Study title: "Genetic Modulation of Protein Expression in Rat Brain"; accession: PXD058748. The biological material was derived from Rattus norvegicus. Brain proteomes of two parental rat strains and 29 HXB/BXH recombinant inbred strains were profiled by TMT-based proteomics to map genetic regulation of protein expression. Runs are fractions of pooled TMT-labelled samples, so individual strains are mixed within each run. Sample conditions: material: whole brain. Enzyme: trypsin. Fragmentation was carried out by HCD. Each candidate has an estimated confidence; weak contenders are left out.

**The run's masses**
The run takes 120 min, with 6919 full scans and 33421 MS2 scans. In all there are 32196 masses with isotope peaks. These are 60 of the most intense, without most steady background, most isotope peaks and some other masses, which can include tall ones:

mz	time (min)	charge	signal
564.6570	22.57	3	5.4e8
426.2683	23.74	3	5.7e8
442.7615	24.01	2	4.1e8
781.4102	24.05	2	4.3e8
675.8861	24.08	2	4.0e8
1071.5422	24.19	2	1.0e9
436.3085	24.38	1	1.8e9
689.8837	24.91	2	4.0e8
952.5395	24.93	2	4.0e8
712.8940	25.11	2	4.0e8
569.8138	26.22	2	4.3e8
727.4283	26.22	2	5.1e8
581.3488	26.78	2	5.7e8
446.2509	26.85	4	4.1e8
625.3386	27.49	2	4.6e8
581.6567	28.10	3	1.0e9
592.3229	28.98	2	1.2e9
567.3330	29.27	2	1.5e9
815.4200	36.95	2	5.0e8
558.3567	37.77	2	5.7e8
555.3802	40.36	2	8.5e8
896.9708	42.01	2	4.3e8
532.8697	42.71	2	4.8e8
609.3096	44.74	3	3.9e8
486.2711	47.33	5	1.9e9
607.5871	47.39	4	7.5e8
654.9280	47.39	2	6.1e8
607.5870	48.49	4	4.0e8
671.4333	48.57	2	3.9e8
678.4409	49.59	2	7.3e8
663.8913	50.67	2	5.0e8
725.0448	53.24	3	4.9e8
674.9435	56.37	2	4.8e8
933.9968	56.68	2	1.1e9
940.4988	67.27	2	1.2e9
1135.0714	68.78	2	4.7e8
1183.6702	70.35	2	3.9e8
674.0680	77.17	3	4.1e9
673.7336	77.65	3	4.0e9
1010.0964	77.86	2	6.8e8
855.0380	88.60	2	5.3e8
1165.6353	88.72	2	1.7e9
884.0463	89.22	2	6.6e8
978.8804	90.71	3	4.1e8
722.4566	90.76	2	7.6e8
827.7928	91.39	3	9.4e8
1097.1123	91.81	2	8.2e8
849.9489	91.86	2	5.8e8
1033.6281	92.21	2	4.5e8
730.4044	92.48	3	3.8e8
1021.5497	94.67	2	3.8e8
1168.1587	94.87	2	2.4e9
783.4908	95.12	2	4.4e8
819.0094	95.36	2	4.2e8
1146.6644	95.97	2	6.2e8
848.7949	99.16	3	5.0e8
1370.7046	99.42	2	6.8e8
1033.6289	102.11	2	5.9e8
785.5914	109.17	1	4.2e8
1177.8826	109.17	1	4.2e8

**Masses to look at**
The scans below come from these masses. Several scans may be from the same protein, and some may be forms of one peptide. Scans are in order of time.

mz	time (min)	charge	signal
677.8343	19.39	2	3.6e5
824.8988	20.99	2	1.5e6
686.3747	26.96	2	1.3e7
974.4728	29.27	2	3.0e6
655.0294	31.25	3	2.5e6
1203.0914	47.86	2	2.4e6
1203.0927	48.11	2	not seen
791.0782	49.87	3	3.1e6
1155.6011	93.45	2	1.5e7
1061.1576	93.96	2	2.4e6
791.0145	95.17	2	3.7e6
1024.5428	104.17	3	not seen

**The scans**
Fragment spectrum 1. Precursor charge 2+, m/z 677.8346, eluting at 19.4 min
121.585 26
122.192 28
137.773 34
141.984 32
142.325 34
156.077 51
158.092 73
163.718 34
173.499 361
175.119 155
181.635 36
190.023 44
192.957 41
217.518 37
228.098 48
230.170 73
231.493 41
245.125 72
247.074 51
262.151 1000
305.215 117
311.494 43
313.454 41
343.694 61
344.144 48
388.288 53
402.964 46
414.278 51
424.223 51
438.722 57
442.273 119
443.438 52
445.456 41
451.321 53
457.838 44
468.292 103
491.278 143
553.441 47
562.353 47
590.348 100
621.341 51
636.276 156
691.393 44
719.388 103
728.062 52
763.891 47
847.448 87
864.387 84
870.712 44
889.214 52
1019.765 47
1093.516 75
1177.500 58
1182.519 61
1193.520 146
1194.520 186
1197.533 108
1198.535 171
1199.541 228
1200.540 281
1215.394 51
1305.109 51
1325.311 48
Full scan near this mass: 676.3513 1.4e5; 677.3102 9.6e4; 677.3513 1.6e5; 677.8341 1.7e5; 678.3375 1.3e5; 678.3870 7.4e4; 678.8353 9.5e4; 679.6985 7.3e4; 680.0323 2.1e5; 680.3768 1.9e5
Putative IDs:
#1 [+304.2071]-GEVEQMDSR (prob. 0.80)
Source protein: Consortin, connexin sorting protein (Cnst, A0A8I5ZKG8), if the peptide is right
Explained peaks:
175.119 → y1 +R
262.151 → y2 +S
636.276 → y5 +QMD
864.387 → y7 +VE
491.278 → b2 +[+304.2071]-GE
590.348 → b3 +V
719.388 → b4 +E
847.448 → b5 +Q
1093.516 → b7 +MD
158.092 → y1-NH3
245.125 → y2-NH3
562.353 → a3
691.393 → a4
305.215 → tag ion

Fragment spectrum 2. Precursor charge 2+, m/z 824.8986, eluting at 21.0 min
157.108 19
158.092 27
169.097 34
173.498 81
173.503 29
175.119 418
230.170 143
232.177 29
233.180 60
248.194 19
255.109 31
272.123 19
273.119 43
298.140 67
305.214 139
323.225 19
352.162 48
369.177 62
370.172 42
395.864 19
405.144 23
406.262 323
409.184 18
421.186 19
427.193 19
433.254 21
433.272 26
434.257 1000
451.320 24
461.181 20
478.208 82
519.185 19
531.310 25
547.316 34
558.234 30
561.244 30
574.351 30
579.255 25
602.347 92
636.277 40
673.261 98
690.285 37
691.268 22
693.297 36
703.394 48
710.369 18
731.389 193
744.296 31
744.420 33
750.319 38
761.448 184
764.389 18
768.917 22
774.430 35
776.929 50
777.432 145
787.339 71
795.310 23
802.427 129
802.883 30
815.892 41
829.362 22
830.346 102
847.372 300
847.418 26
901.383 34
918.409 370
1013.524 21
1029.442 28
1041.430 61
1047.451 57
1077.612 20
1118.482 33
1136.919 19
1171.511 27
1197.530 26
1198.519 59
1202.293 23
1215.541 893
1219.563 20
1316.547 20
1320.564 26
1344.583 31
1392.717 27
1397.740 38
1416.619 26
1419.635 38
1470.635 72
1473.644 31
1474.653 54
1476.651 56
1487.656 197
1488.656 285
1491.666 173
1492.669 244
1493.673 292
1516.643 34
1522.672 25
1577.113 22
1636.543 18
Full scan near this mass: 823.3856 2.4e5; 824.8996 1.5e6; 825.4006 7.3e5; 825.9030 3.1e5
Putative IDs:
#1 [+304.2071]-EPAEAPGGGTGMDR (prob. 0.99)
Source protein: Scaffold attachment factor B1 (Safb, O88453)
Explained peaks:
175.119 → y1 +R
421.186 → y3 +MD
478.208 → y4 +G
579.255 → y5 +T
636.277 → y6 +G
693.297 → y7 +G
750.319 → y8 +G
847.372 → y9 +P
918.409 → y10 +A
1047.451 → y11 +E
1118.482 → y12 +A
1215.541 → y13 +P
434.257 → b1 +[+304.2071]-E
531.310 → b2 +P
602.347 → b3 +A
731.389 → b4 +E
802.427 → b5 +A
1013.524 → b8 +PGG
157.108 → y1-H2O
158.092 → y1-NH3
273.119 → y2-NH3
461.181 → y4-NH3
561.244 → y5-H2O
829.362 → y9-H2O
830.346 → y9-NH3
901.383 → y10-NH3
1029.442 → y11-H2O
1197.530 → y13-H2O
1198.519 → y13-NH3
406.262 → a1
574.351 → a3
703.394 → a4
774.430 → a5
815.892 → p-H2O²⁺
169.097 → internal PA
272.123 → internal AEA
298.140 → internal PAE
369.177 → internal PAEA
370.172 → internal PGGGT
405.144 → internal TGMD
427.193 → internal PGGGTG
305.214 → tag ion

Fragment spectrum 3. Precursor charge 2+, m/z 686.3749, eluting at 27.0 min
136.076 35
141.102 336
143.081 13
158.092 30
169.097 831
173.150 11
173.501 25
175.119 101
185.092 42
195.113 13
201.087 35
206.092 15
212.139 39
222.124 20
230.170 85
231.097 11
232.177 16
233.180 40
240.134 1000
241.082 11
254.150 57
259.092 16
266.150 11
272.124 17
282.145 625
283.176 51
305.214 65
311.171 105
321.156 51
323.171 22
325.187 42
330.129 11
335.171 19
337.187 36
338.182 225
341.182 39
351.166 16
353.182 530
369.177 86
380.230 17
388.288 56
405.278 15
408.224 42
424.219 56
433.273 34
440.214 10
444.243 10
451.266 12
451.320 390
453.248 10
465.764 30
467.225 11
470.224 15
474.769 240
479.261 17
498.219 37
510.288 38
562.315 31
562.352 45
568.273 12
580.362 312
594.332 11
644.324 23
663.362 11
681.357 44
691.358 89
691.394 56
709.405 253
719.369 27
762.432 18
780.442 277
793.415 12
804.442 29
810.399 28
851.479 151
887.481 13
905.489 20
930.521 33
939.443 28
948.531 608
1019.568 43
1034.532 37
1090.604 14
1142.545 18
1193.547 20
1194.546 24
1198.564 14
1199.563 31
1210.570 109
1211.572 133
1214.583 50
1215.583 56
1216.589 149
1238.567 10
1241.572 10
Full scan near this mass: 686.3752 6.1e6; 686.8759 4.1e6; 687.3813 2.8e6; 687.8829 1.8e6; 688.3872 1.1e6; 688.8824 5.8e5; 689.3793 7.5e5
Putative IDs:
#1 [+42.0106]-AAPAAPAAEEK[+304.2071] (prob. 0.99)
Source protein: 1,4-alpha-glucan branching enzyme (Gbe1, A0A0G2JTB2)
Explained peaks:
451.320 → y1 +K[+304.2071]
580.362 → y2 +E
709.405 → y3 +E
780.442 → y4 +A
851.479 → y5 +A
948.531 → y6 +P
474.769 → y6²⁺
1019.568 → y7 +A
510.288 → y7²⁺
1090.604 → y8 +A
594.332 → y9²⁺ +P
185.092 → b2 +[+42.0106]-AA
282.145 → b3 +P
353.182 → b4 +A
424.219 → b5 +A
562.352 → y2-H2O
691.394 → y3-H2O
762.432 → y4-H2O
930.521 → y6-H2O
465.764 → y6-H2O²⁺
335.171 → b4-H2O
254.150 → a3
325.187 → a4
141.102 → internal AP-CO
143.081 → internal AA
169.097 → internal AP
201.087 → internal AE
231.097 → internal EE-CO
240.134 → internal APA
241.082 → internal EE-H2O
259.092 → internal EE
272.124 → internal AAE
311.171 → internal APAA
330.129 → internal AEE
337.187 → internal PAAP
369.177 → internal PAAE
408.224 → internal PAAPA
479.261 → internal PAAPAA
498.219 → internal PAAEE
305.214 → tag ion

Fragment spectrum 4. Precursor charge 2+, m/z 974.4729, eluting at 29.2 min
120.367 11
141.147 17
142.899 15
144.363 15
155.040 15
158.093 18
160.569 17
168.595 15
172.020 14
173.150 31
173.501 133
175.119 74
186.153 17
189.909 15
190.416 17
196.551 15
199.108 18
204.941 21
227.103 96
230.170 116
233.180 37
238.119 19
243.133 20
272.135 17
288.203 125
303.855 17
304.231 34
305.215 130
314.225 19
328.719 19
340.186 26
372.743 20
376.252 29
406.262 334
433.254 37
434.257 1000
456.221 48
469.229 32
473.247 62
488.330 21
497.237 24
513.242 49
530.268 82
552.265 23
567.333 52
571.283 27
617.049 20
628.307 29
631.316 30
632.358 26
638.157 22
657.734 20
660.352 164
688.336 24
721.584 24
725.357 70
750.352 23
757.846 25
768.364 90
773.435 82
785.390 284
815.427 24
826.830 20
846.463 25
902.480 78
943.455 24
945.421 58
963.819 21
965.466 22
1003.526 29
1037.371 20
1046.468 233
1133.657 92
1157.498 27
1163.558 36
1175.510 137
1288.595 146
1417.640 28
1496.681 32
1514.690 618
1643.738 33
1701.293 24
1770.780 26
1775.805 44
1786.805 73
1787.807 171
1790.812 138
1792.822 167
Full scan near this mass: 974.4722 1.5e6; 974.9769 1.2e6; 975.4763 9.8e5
Putative IDs:
#1 [+304.2071]-EPEIETC[+57.0215]PGTGPSGGR (prob. 0.99)
Source protein: Consortin, connexin sorting protein (Cnst, A0A8I5ZKG8)
Explained peaks:
175.119 → y1 +R
473.247 → y5
530.268 → y6 +G
631.316 → y7 +T
688.336 → y8 +G
785.390 → y9 +P
945.421 → y10 +C[+57.0215]
1046.468 → y11 +T
1175.510 → y12 +E
1288.595 → y13 +I
1417.640 → y14 +E
1514.690 → y15 +P
757.846 → y15²⁺
434.257 → b1 +[+304.2071]-E
660.352 → b3 +PE
773.435 → b4 +I
902.480 → b5 +E
1003.526 → b6 +T
1163.558 → b7 +C[+57.0215]
158.093 → y1-NH3
272.135 → y3-NH3
456.221 → y5-NH3
513.242 → y6-NH3
768.364 → y9-NH3
1157.498 → y12-H2O
1496.681 → y15-H2O
406.262 → a1
632.358 → a3
965.466 → p-H2O²⁺
199.108 → internal PE-CO
227.103 → internal PE
243.133 → internal EI
340.186 → internal PEI
469.229 → internal PEIE
497.237 → internal PGTGPS
305.215 → tag ion

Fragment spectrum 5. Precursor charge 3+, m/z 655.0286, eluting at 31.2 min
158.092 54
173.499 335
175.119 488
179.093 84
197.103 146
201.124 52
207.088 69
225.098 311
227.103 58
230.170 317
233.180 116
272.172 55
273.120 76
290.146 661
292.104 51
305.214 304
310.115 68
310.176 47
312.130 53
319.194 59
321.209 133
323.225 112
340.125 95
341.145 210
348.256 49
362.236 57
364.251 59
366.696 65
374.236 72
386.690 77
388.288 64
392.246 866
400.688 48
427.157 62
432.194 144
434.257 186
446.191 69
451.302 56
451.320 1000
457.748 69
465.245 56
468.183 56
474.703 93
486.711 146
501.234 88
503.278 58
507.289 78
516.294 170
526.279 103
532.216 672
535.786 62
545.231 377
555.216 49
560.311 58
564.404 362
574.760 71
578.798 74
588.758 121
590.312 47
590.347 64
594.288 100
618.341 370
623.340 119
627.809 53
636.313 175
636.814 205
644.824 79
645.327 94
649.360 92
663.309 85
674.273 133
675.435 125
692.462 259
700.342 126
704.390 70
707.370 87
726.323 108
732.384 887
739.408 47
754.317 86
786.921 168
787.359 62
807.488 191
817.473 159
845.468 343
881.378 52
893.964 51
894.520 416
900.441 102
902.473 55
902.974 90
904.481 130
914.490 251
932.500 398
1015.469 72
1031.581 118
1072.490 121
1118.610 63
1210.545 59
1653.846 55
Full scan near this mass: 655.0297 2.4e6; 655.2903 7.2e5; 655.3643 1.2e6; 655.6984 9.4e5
Putative IDs:
#1 [+304.2071]-SPENISHSDQLK[+304.2071] (prob. 0.99)
Source protein: Cyclin-dependent kinase-like 5 (Cdkl5, A0ABK0LP10)
Explained peaks:
451.320 → y1 +K[+304.2071]
564.404 → y2 +L
692.462 → y3 +Q
807.488 → y4 +D
894.520 → y5 +S
1031.581 → y6 +H
516.294 → y6²⁺
1118.610 → y7 +S
392.246 → b1 +[+304.2071]-S
618.341 → b3 +PE
732.384 → b4 +N
845.468 → b5 +I
932.500 → b6 +S
578.798 → b8²⁺ +HS
636.313 → b9²⁺ +D
700.342 → b10²⁺ +Q
675.435 → y3-NH3
507.289 → y6-H2O²⁺
914.490 → b6-H2O
526.279 → b7-H2O²⁺
364.251 → a1
590.347 → a3
704.390 → a4
817.473 → a5
649.360 → p-NH3³⁺
197.103 → internal SH-CO
201.124 → internal IS
207.088 → internal SH-H2O
225.098 → internal SH
227.103 → internal PE
312.130 → internal SHS
340.125 → internal HSD
341.145 → internal PEN
427.157 → internal SHSD
468.183 → internal HSDQ
305.214 → tag ion
636.814 → b9²⁺ M+1

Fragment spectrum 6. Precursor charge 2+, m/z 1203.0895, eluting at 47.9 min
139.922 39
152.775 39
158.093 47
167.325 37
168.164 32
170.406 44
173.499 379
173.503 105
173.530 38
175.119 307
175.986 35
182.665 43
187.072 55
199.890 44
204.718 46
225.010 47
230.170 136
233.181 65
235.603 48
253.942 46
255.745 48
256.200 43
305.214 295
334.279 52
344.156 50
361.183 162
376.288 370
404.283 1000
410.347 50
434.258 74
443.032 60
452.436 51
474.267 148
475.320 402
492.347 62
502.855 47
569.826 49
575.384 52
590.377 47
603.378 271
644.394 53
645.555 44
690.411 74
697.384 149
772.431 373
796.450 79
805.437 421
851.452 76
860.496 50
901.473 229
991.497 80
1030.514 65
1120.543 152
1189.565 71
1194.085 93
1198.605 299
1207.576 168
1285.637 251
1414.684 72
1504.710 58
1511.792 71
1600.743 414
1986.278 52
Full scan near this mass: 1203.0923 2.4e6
Putative IDs:
#1 [+304.2071]-VAQSDGEESPAEEGQLLGER (prob. 0.99)
Source protein: Protein transport protein Sec31A (Sec31a, Q9Z2Q1)
Explained peaks:
175.119 → y1 +R
361.183 → y3 +GE
474.267 → y4 +L
772.431 → y7 +GQL
901.473 → y8 +E
1030.514 → y9 +E
1198.605 → y11 +PA
1285.637 → y12 +S
1414.684 → y13 +E
1600.743 → y15 +GE
404.283 → b1 +[+304.2071]-V
475.320 → b2 +A
603.378 → b3 +Q
690.411 → b4 +S
805.437 → b5 +D
991.497 → b7 +GE
1120.543 → b8 +E
1207.576 → b9 +S
1504.710 → b12 +PAE
158.093 → y1-NH3
344.156 → y3-NH3
1189.565 → b9-H2O
376.288 → a1
575.384 → a3
1194.085 → p-H2O²⁺
187.072 → internal GE
305.214 → tag ion

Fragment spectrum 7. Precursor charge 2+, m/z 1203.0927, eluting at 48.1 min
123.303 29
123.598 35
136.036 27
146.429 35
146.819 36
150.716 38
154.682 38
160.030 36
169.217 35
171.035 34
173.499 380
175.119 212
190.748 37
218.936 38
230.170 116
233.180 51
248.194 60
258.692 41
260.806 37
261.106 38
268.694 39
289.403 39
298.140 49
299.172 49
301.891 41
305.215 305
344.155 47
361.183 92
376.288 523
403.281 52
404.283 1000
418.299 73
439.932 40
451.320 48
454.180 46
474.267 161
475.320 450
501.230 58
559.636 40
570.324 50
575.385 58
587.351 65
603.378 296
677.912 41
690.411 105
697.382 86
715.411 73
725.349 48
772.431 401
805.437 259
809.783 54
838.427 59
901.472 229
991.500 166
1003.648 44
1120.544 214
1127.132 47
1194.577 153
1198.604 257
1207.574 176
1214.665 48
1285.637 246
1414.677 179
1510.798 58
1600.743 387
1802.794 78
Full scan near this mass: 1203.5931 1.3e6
Same precursor as scan 6 and at about the same time. Shared peaks include that scan's y3, y4, y7, y8, y11, y12, y13 and y15.
Putative IDs:
#1 [+304.2071]-VAQSDGEESPAEEGQLLGER (prob. 0.99)
Source protein: Protein transport protein Sec31A (Sec31a, Q9Z2Q1)
Explained peaks:
175.119 → y1 +R
361.183 → y3 +GE
474.267 → y4 +L
587.351 → y5 +L
715.411 → y6 +Q
772.431 → y7 +G
901.472 → y8 +E
1198.604 → y11 +PAE
1285.637 → y12 +S
1414.677 → y13 +E
1600.743 → y15 +GE
1802.794 → y17 +SD
404.283 → b1 +[+304.2071]-V
475.320 → b2 +A
603.378 → b3 +Q
690.411 → b4 +S
805.437 → b5 +D
991.500 → b7 +GE
1120.544 → b8 +E
1207.574 → b9 +S
344.155 → y3-NH3
570.324 → y5-NH3
376.288 → a1
575.385 → a3
1194.577 → p-NH3²⁺
298.140 → internal PAE
299.172 → internal GQL
305.215 → tag ion

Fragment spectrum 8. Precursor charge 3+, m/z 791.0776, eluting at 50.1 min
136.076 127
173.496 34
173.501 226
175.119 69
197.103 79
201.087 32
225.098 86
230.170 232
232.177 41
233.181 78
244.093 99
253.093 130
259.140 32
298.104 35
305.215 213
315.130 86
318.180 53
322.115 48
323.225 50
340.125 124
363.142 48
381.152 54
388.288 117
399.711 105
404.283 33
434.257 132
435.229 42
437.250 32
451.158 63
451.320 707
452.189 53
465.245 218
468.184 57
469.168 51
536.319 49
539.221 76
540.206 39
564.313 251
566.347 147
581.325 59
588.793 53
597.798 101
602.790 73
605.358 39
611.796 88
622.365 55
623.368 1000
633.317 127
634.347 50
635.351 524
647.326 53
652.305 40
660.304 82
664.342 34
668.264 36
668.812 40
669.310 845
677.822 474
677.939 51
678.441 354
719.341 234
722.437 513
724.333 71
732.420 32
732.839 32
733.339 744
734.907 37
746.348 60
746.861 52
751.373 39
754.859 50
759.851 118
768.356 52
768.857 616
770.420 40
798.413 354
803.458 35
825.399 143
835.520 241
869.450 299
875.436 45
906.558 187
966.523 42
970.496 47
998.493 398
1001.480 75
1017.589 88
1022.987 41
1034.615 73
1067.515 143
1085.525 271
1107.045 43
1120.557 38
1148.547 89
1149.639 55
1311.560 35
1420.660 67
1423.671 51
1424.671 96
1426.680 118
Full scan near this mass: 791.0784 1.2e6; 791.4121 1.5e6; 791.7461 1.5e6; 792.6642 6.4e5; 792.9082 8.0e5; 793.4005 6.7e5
Putative IDs:
#1 [+304.2071]-C[+57.0215]VAYAESHDQALVGDK[+304.2071] (prob. 0.99)
Source protein: 1,4-alpha-glucan branching enzyme (Gbe1, A0A0G2JTB2)
Explained peaks:
451.320 → y1 +K[+304.2071]
566.347 → y2 +D
623.368 → y3 +G
722.437 → y4 +V
835.520 → y5 +L
906.558 → y6 +A
1034.615 → y7 +Q
1149.639 → y8 +D
465.245 → b1 +[+304.2071]-C[+57.0215]
564.313 → b2 +V
635.351 → b3 +A
798.413 → b4 +Y
869.450 → b5 +A
998.493 → b6 +E
1085.525 → b7 +S
611.796 → b8²⁺ +H
669.310 → b9²⁺ +D
733.339 → b10²⁺ +Q
768.857 → b11²⁺ +A
825.399 → b12²⁺ +L
605.358 → y3-H2O
1017.589 → y7-NH3
1067.515 → b7-H2O
602.790 → b8-H2O²⁺
660.304 → b9-H2O²⁺
724.333 → b10-H2O²⁺
759.851 → b11-H2O²⁺
437.250 → a1
536.319 → a2
770.420 → a4
970.496 → a6
197.103 → internal SH-CO
201.087 → internal AE
225.098 → internal SH
244.093 → internal DQ
253.093 → internal HD
315.130 → internal DQA
322.115 → internal SHD-H2O
340.125 → internal SHD
381.152 → internal HDQ
452.189 → internal HDQA
468.184 → internal SHDQ
469.168 → internal ESHD
136.076 → Y immonium
305.215 → tag ion

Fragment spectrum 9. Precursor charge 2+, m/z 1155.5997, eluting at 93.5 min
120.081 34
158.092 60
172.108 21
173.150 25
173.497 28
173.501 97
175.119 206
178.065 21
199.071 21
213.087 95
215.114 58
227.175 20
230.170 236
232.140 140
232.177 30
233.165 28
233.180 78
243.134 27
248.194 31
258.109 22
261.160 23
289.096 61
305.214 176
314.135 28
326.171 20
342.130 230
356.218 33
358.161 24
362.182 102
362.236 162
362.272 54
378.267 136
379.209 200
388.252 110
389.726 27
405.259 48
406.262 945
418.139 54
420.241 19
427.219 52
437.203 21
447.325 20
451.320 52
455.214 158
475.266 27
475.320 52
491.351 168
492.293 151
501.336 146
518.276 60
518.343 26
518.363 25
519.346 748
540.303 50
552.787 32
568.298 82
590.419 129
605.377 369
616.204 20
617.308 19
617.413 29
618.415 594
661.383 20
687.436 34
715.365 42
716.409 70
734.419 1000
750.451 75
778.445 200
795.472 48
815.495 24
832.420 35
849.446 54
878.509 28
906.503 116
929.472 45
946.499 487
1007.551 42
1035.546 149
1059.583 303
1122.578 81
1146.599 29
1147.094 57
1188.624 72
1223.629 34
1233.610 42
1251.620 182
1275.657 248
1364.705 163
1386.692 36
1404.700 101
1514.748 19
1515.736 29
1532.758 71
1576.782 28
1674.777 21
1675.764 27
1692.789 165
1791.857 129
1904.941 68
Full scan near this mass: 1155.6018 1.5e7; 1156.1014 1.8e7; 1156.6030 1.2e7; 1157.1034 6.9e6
Putative IDs:
#1 [+304.2071]-TIVC[+57.0215]QESELPDELLFGR (prob. 0.99)
Source protein: RCG52346, isoform CRA_b (rCG_52346, A6K128)
Explained peaks:
175.119 → y1 +R
232.140 → y2 +G
379.209 → y3 +F
492.293 → y4 +L
605.377 → y5 +L
734.419 → y6 +E
849.446 → y7 +D
946.499 → y8 +P
1059.583 → y9 +L
1188.624 → y10 +E
1275.657 → y11 +S
1404.700 → y12 +E
1532.758 → y13 +Q
1692.789 → y14 +C[+57.0215]
1791.857 → y15 +V
1904.941 → y16 +I
406.262 → b1 +[+304.2071]-T
519.346 → b2 +I
618.415 → b3 +V
778.445 → b4 +C[+57.0215]
906.503 → b5 +Q
1035.546 → b6 +E
1122.578 → b7 +S
1251.620 → b8 +E
1364.705 → b9 +L
1576.782 → b11 +PD
158.092 → y1-NH3
215.114 → y2-NH3
362.182 → y3-NH3
475.266 → y4-NH3
716.409 → y6-H2O
832.420 → y7-NH3
929.472 → y8-NH3
1386.692 → y12-H2O
1514.748 → y13-H2O
1515.736 → y13-NH3
1674.777 → y14-H2O
1675.764 → y14-NH3
501.336 → b2-H2O
1233.610 → b8-H2O
378.267 → a1
491.351 → a2
590.419 → a3
750.451 → a4
878.509 → a5
1007.551 → a6
1223.629 → a8
1146.599 → p-H2O²⁺
1147.094 → p-NH3²⁺
213.087 → internal PD
227.175 → internal LL
233.165 → internal LF-CO
243.134 → internal EL
258.109 → internal QE
261.160 → internal LF
289.096 → internal C[+57.0215]Q
326.171 → internal LPD
342.130 → internal PDE
356.218 → internal ELL
358.161 → internal DEL
418.139 → internal C[+57.0215]QE
427.219 → internal SELP
455.214 → internal ELPD
568.298 → internal PDELL
715.365 → internal PDELLF
120.081 → F immonium
305.214 → tag ion

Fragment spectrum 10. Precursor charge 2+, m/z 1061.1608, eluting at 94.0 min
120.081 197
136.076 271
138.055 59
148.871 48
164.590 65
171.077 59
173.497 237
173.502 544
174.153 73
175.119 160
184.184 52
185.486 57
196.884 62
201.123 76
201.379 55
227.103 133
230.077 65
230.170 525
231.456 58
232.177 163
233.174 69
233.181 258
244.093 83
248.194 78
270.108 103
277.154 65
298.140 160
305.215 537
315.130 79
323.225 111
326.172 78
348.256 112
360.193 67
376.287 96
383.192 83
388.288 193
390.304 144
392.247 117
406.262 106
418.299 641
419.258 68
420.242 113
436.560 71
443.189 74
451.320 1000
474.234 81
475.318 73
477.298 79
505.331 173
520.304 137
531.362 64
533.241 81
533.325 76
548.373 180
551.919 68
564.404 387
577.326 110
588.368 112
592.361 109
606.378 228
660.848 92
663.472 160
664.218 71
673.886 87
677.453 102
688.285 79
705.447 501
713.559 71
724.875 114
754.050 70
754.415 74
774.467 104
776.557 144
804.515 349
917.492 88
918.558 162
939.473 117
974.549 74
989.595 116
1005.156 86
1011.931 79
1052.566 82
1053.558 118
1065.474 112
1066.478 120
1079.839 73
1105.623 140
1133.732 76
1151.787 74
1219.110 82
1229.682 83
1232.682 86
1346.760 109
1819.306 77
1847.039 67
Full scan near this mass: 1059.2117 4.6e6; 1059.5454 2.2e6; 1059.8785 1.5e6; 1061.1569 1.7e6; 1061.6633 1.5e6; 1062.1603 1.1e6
Putative IDs:
#1 [+304.2071]-LSTVVNADQILVIK[+304.2071] (prob. 0.99)
Source protein: ATP-binding cassette sub-family B member 6 (Abcb6, O70595)
Explained peaks:
451.320 → y1 +K[+304.2071]
564.404 → y2 +I
663.472 → y3 +V
776.557 → y4 +L
418.299 → b1 +[+304.2071]-L
505.331 → b2 +S
606.378 → b3 +T
705.447 → b4 +V
804.515 → b5 +V
918.558 → b6 +N
989.595 → b7 +A
1232.682 → b9 +DQ
588.368 → b3-H2O
390.304 → a1
677.453 → a4
315.130 → internal ADQ
305.215 → tag ion

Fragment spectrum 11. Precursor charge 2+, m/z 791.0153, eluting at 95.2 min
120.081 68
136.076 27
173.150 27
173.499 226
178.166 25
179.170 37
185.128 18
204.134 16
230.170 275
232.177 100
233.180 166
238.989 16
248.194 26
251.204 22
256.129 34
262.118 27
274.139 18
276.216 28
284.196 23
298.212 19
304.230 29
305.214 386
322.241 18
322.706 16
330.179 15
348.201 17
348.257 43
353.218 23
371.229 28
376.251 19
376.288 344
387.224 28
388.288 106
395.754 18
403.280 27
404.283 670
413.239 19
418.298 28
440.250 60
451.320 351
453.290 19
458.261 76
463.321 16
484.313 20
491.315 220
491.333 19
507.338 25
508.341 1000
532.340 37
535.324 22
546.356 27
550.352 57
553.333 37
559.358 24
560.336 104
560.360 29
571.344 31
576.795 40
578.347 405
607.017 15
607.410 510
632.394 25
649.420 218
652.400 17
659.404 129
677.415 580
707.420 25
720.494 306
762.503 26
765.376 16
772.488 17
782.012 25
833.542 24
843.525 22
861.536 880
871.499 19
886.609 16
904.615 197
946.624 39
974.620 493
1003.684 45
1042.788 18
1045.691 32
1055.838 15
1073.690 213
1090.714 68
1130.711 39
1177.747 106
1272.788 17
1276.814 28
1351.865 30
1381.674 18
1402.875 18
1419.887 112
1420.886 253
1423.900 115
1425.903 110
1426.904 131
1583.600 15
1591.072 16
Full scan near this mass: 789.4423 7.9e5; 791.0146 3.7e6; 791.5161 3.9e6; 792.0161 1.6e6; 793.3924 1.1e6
Putative IDs:
#1 [+304.2071]-VSSVLALVGK[+304.2071] (prob. 0.99)
Source protein: Cytoglobin (Cygb, Q921A4)
Explained peaks:
451.320 → y1 +K[+304.2071]
508.341 → y2 +G
607.410 → y3 +V
720.494 → y4 +L
904.615 → y6 +LA
1003.684 → y7 +V
1090.714 → y8 +S
1177.747 → y9 +S
404.283 → b1 +[+304.2071]-V
491.315 → b2 +S
578.347 → b3 +S
677.415 → b4 +V
861.536 → b6 +LA
974.620 → b7 +L
1073.690 → b8 +V
1130.711 → b9 +G
560.336 → b3-H2O
659.404 → b4-H2O
772.488 → b5-H2O
843.525 → b6-H2O
376.288 → a1
463.321 → a2
550.352 → a3
649.420 → a4
833.542 → a6
946.624 → a7
1045.691 → a8
782.012 → p-H2O²⁺
185.128 → internal LA
256.129 → internal SSV-H2O
274.139 → internal SSV
284.196 → internal VLA
298.212 → internal LAL
371.229 → internal SVLA
387.224 → internal SSVL
305.214 → tag ion

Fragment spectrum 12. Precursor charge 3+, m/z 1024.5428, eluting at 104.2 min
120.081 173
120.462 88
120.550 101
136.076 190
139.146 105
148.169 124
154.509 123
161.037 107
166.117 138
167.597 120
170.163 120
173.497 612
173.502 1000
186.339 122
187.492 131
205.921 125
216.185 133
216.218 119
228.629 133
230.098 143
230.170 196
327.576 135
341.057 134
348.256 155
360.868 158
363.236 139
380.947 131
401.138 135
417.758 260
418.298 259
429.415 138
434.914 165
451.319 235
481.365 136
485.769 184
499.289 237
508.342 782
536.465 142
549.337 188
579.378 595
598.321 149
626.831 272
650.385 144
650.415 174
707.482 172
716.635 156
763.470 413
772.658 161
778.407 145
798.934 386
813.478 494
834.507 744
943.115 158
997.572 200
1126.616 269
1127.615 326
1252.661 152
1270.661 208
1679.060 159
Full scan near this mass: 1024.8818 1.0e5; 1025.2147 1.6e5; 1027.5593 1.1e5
Putative IDs:
#1 [+304.2071]-LMTIAYESGVNLFDTAEVYAAGK[+304.2071] (prob. 0.99)
Source protein: Voltage-gated potassium channel subunit beta-1 (Kcnab1, P63144)
Explained peaks:
451.319 → y1 +K[+304.2071]
508.342 → y2 +G
579.378 → y3 +A
650.415 → y4 +A
813.478 → y5 +Y
418.298 → b1 +[+304.2071]-L
549.337 → b2 +M
650.385 → b3 +T
763.470 → b4 +I
834.507 → b5 +A
997.572 → b6 +Y
1126.616 → b7 +E
1270.661 → b9 +SG
1252.661 → b9-H2O
120.081 → F immonium
136.076 → Y immonium
1127.615 → b7 M+1

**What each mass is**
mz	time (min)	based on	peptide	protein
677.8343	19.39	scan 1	[+304.2071]-GEVEQMDSR (uncertain)	Cnst, if the peptide is right
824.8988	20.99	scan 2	[+304.2071]-EPAEAPGGGTGMDR	Safb
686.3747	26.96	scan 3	[+42.0106]-AAPAAPAAEEK[+304.2071]	Gbe1
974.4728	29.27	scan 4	[+304.2071]-EPEIETC[+57.0215]PGTGPSGGR	Cnst
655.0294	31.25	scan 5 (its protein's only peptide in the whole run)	[+304.2071]-SPENISHSDQLK[+304.2071]	Cdkl5 (rests on one peptide)
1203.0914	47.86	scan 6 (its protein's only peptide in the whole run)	[+304.2071]-VAQSDGEESPAEEGQLLGER	Sec31a (rests on one peptide)
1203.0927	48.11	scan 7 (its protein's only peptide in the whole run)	[+304.2071]-VAQSDGEESPAEEGQLLGER	Sec31a (rests on one peptide)
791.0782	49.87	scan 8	[+304.2071]-C[+57.0215]VAYAESHDQALVGDK[+304.2071]	Gbe1
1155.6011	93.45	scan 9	[+304.2071]-TIVC[+57.0215]QESELPDELLFGR	RCG52346, isoform CRA_b (A6K128)
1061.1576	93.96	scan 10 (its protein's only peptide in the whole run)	[+304.2071]-LSTVVNADQILVIK[+304.2071]	Abcb6 (rests on one peptide)
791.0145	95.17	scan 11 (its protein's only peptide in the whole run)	[+304.2071]-VSSVLALVGK[+304.2071]	Cygb (rests on one peptide)
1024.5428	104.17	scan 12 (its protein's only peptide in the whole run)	[+304.2071]-LMTIAYESGVNLFDTAEVYAAGK[+304.2071]	Kcnab1 (rests on one peptide)

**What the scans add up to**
- Scans 3 and 8: 2 peptides of 1,4-alpha-glucan branching enzyme (Gbe1, A0A0G2JTB2). These scans cover residues 2-12 and 473-488 of its 727 residues.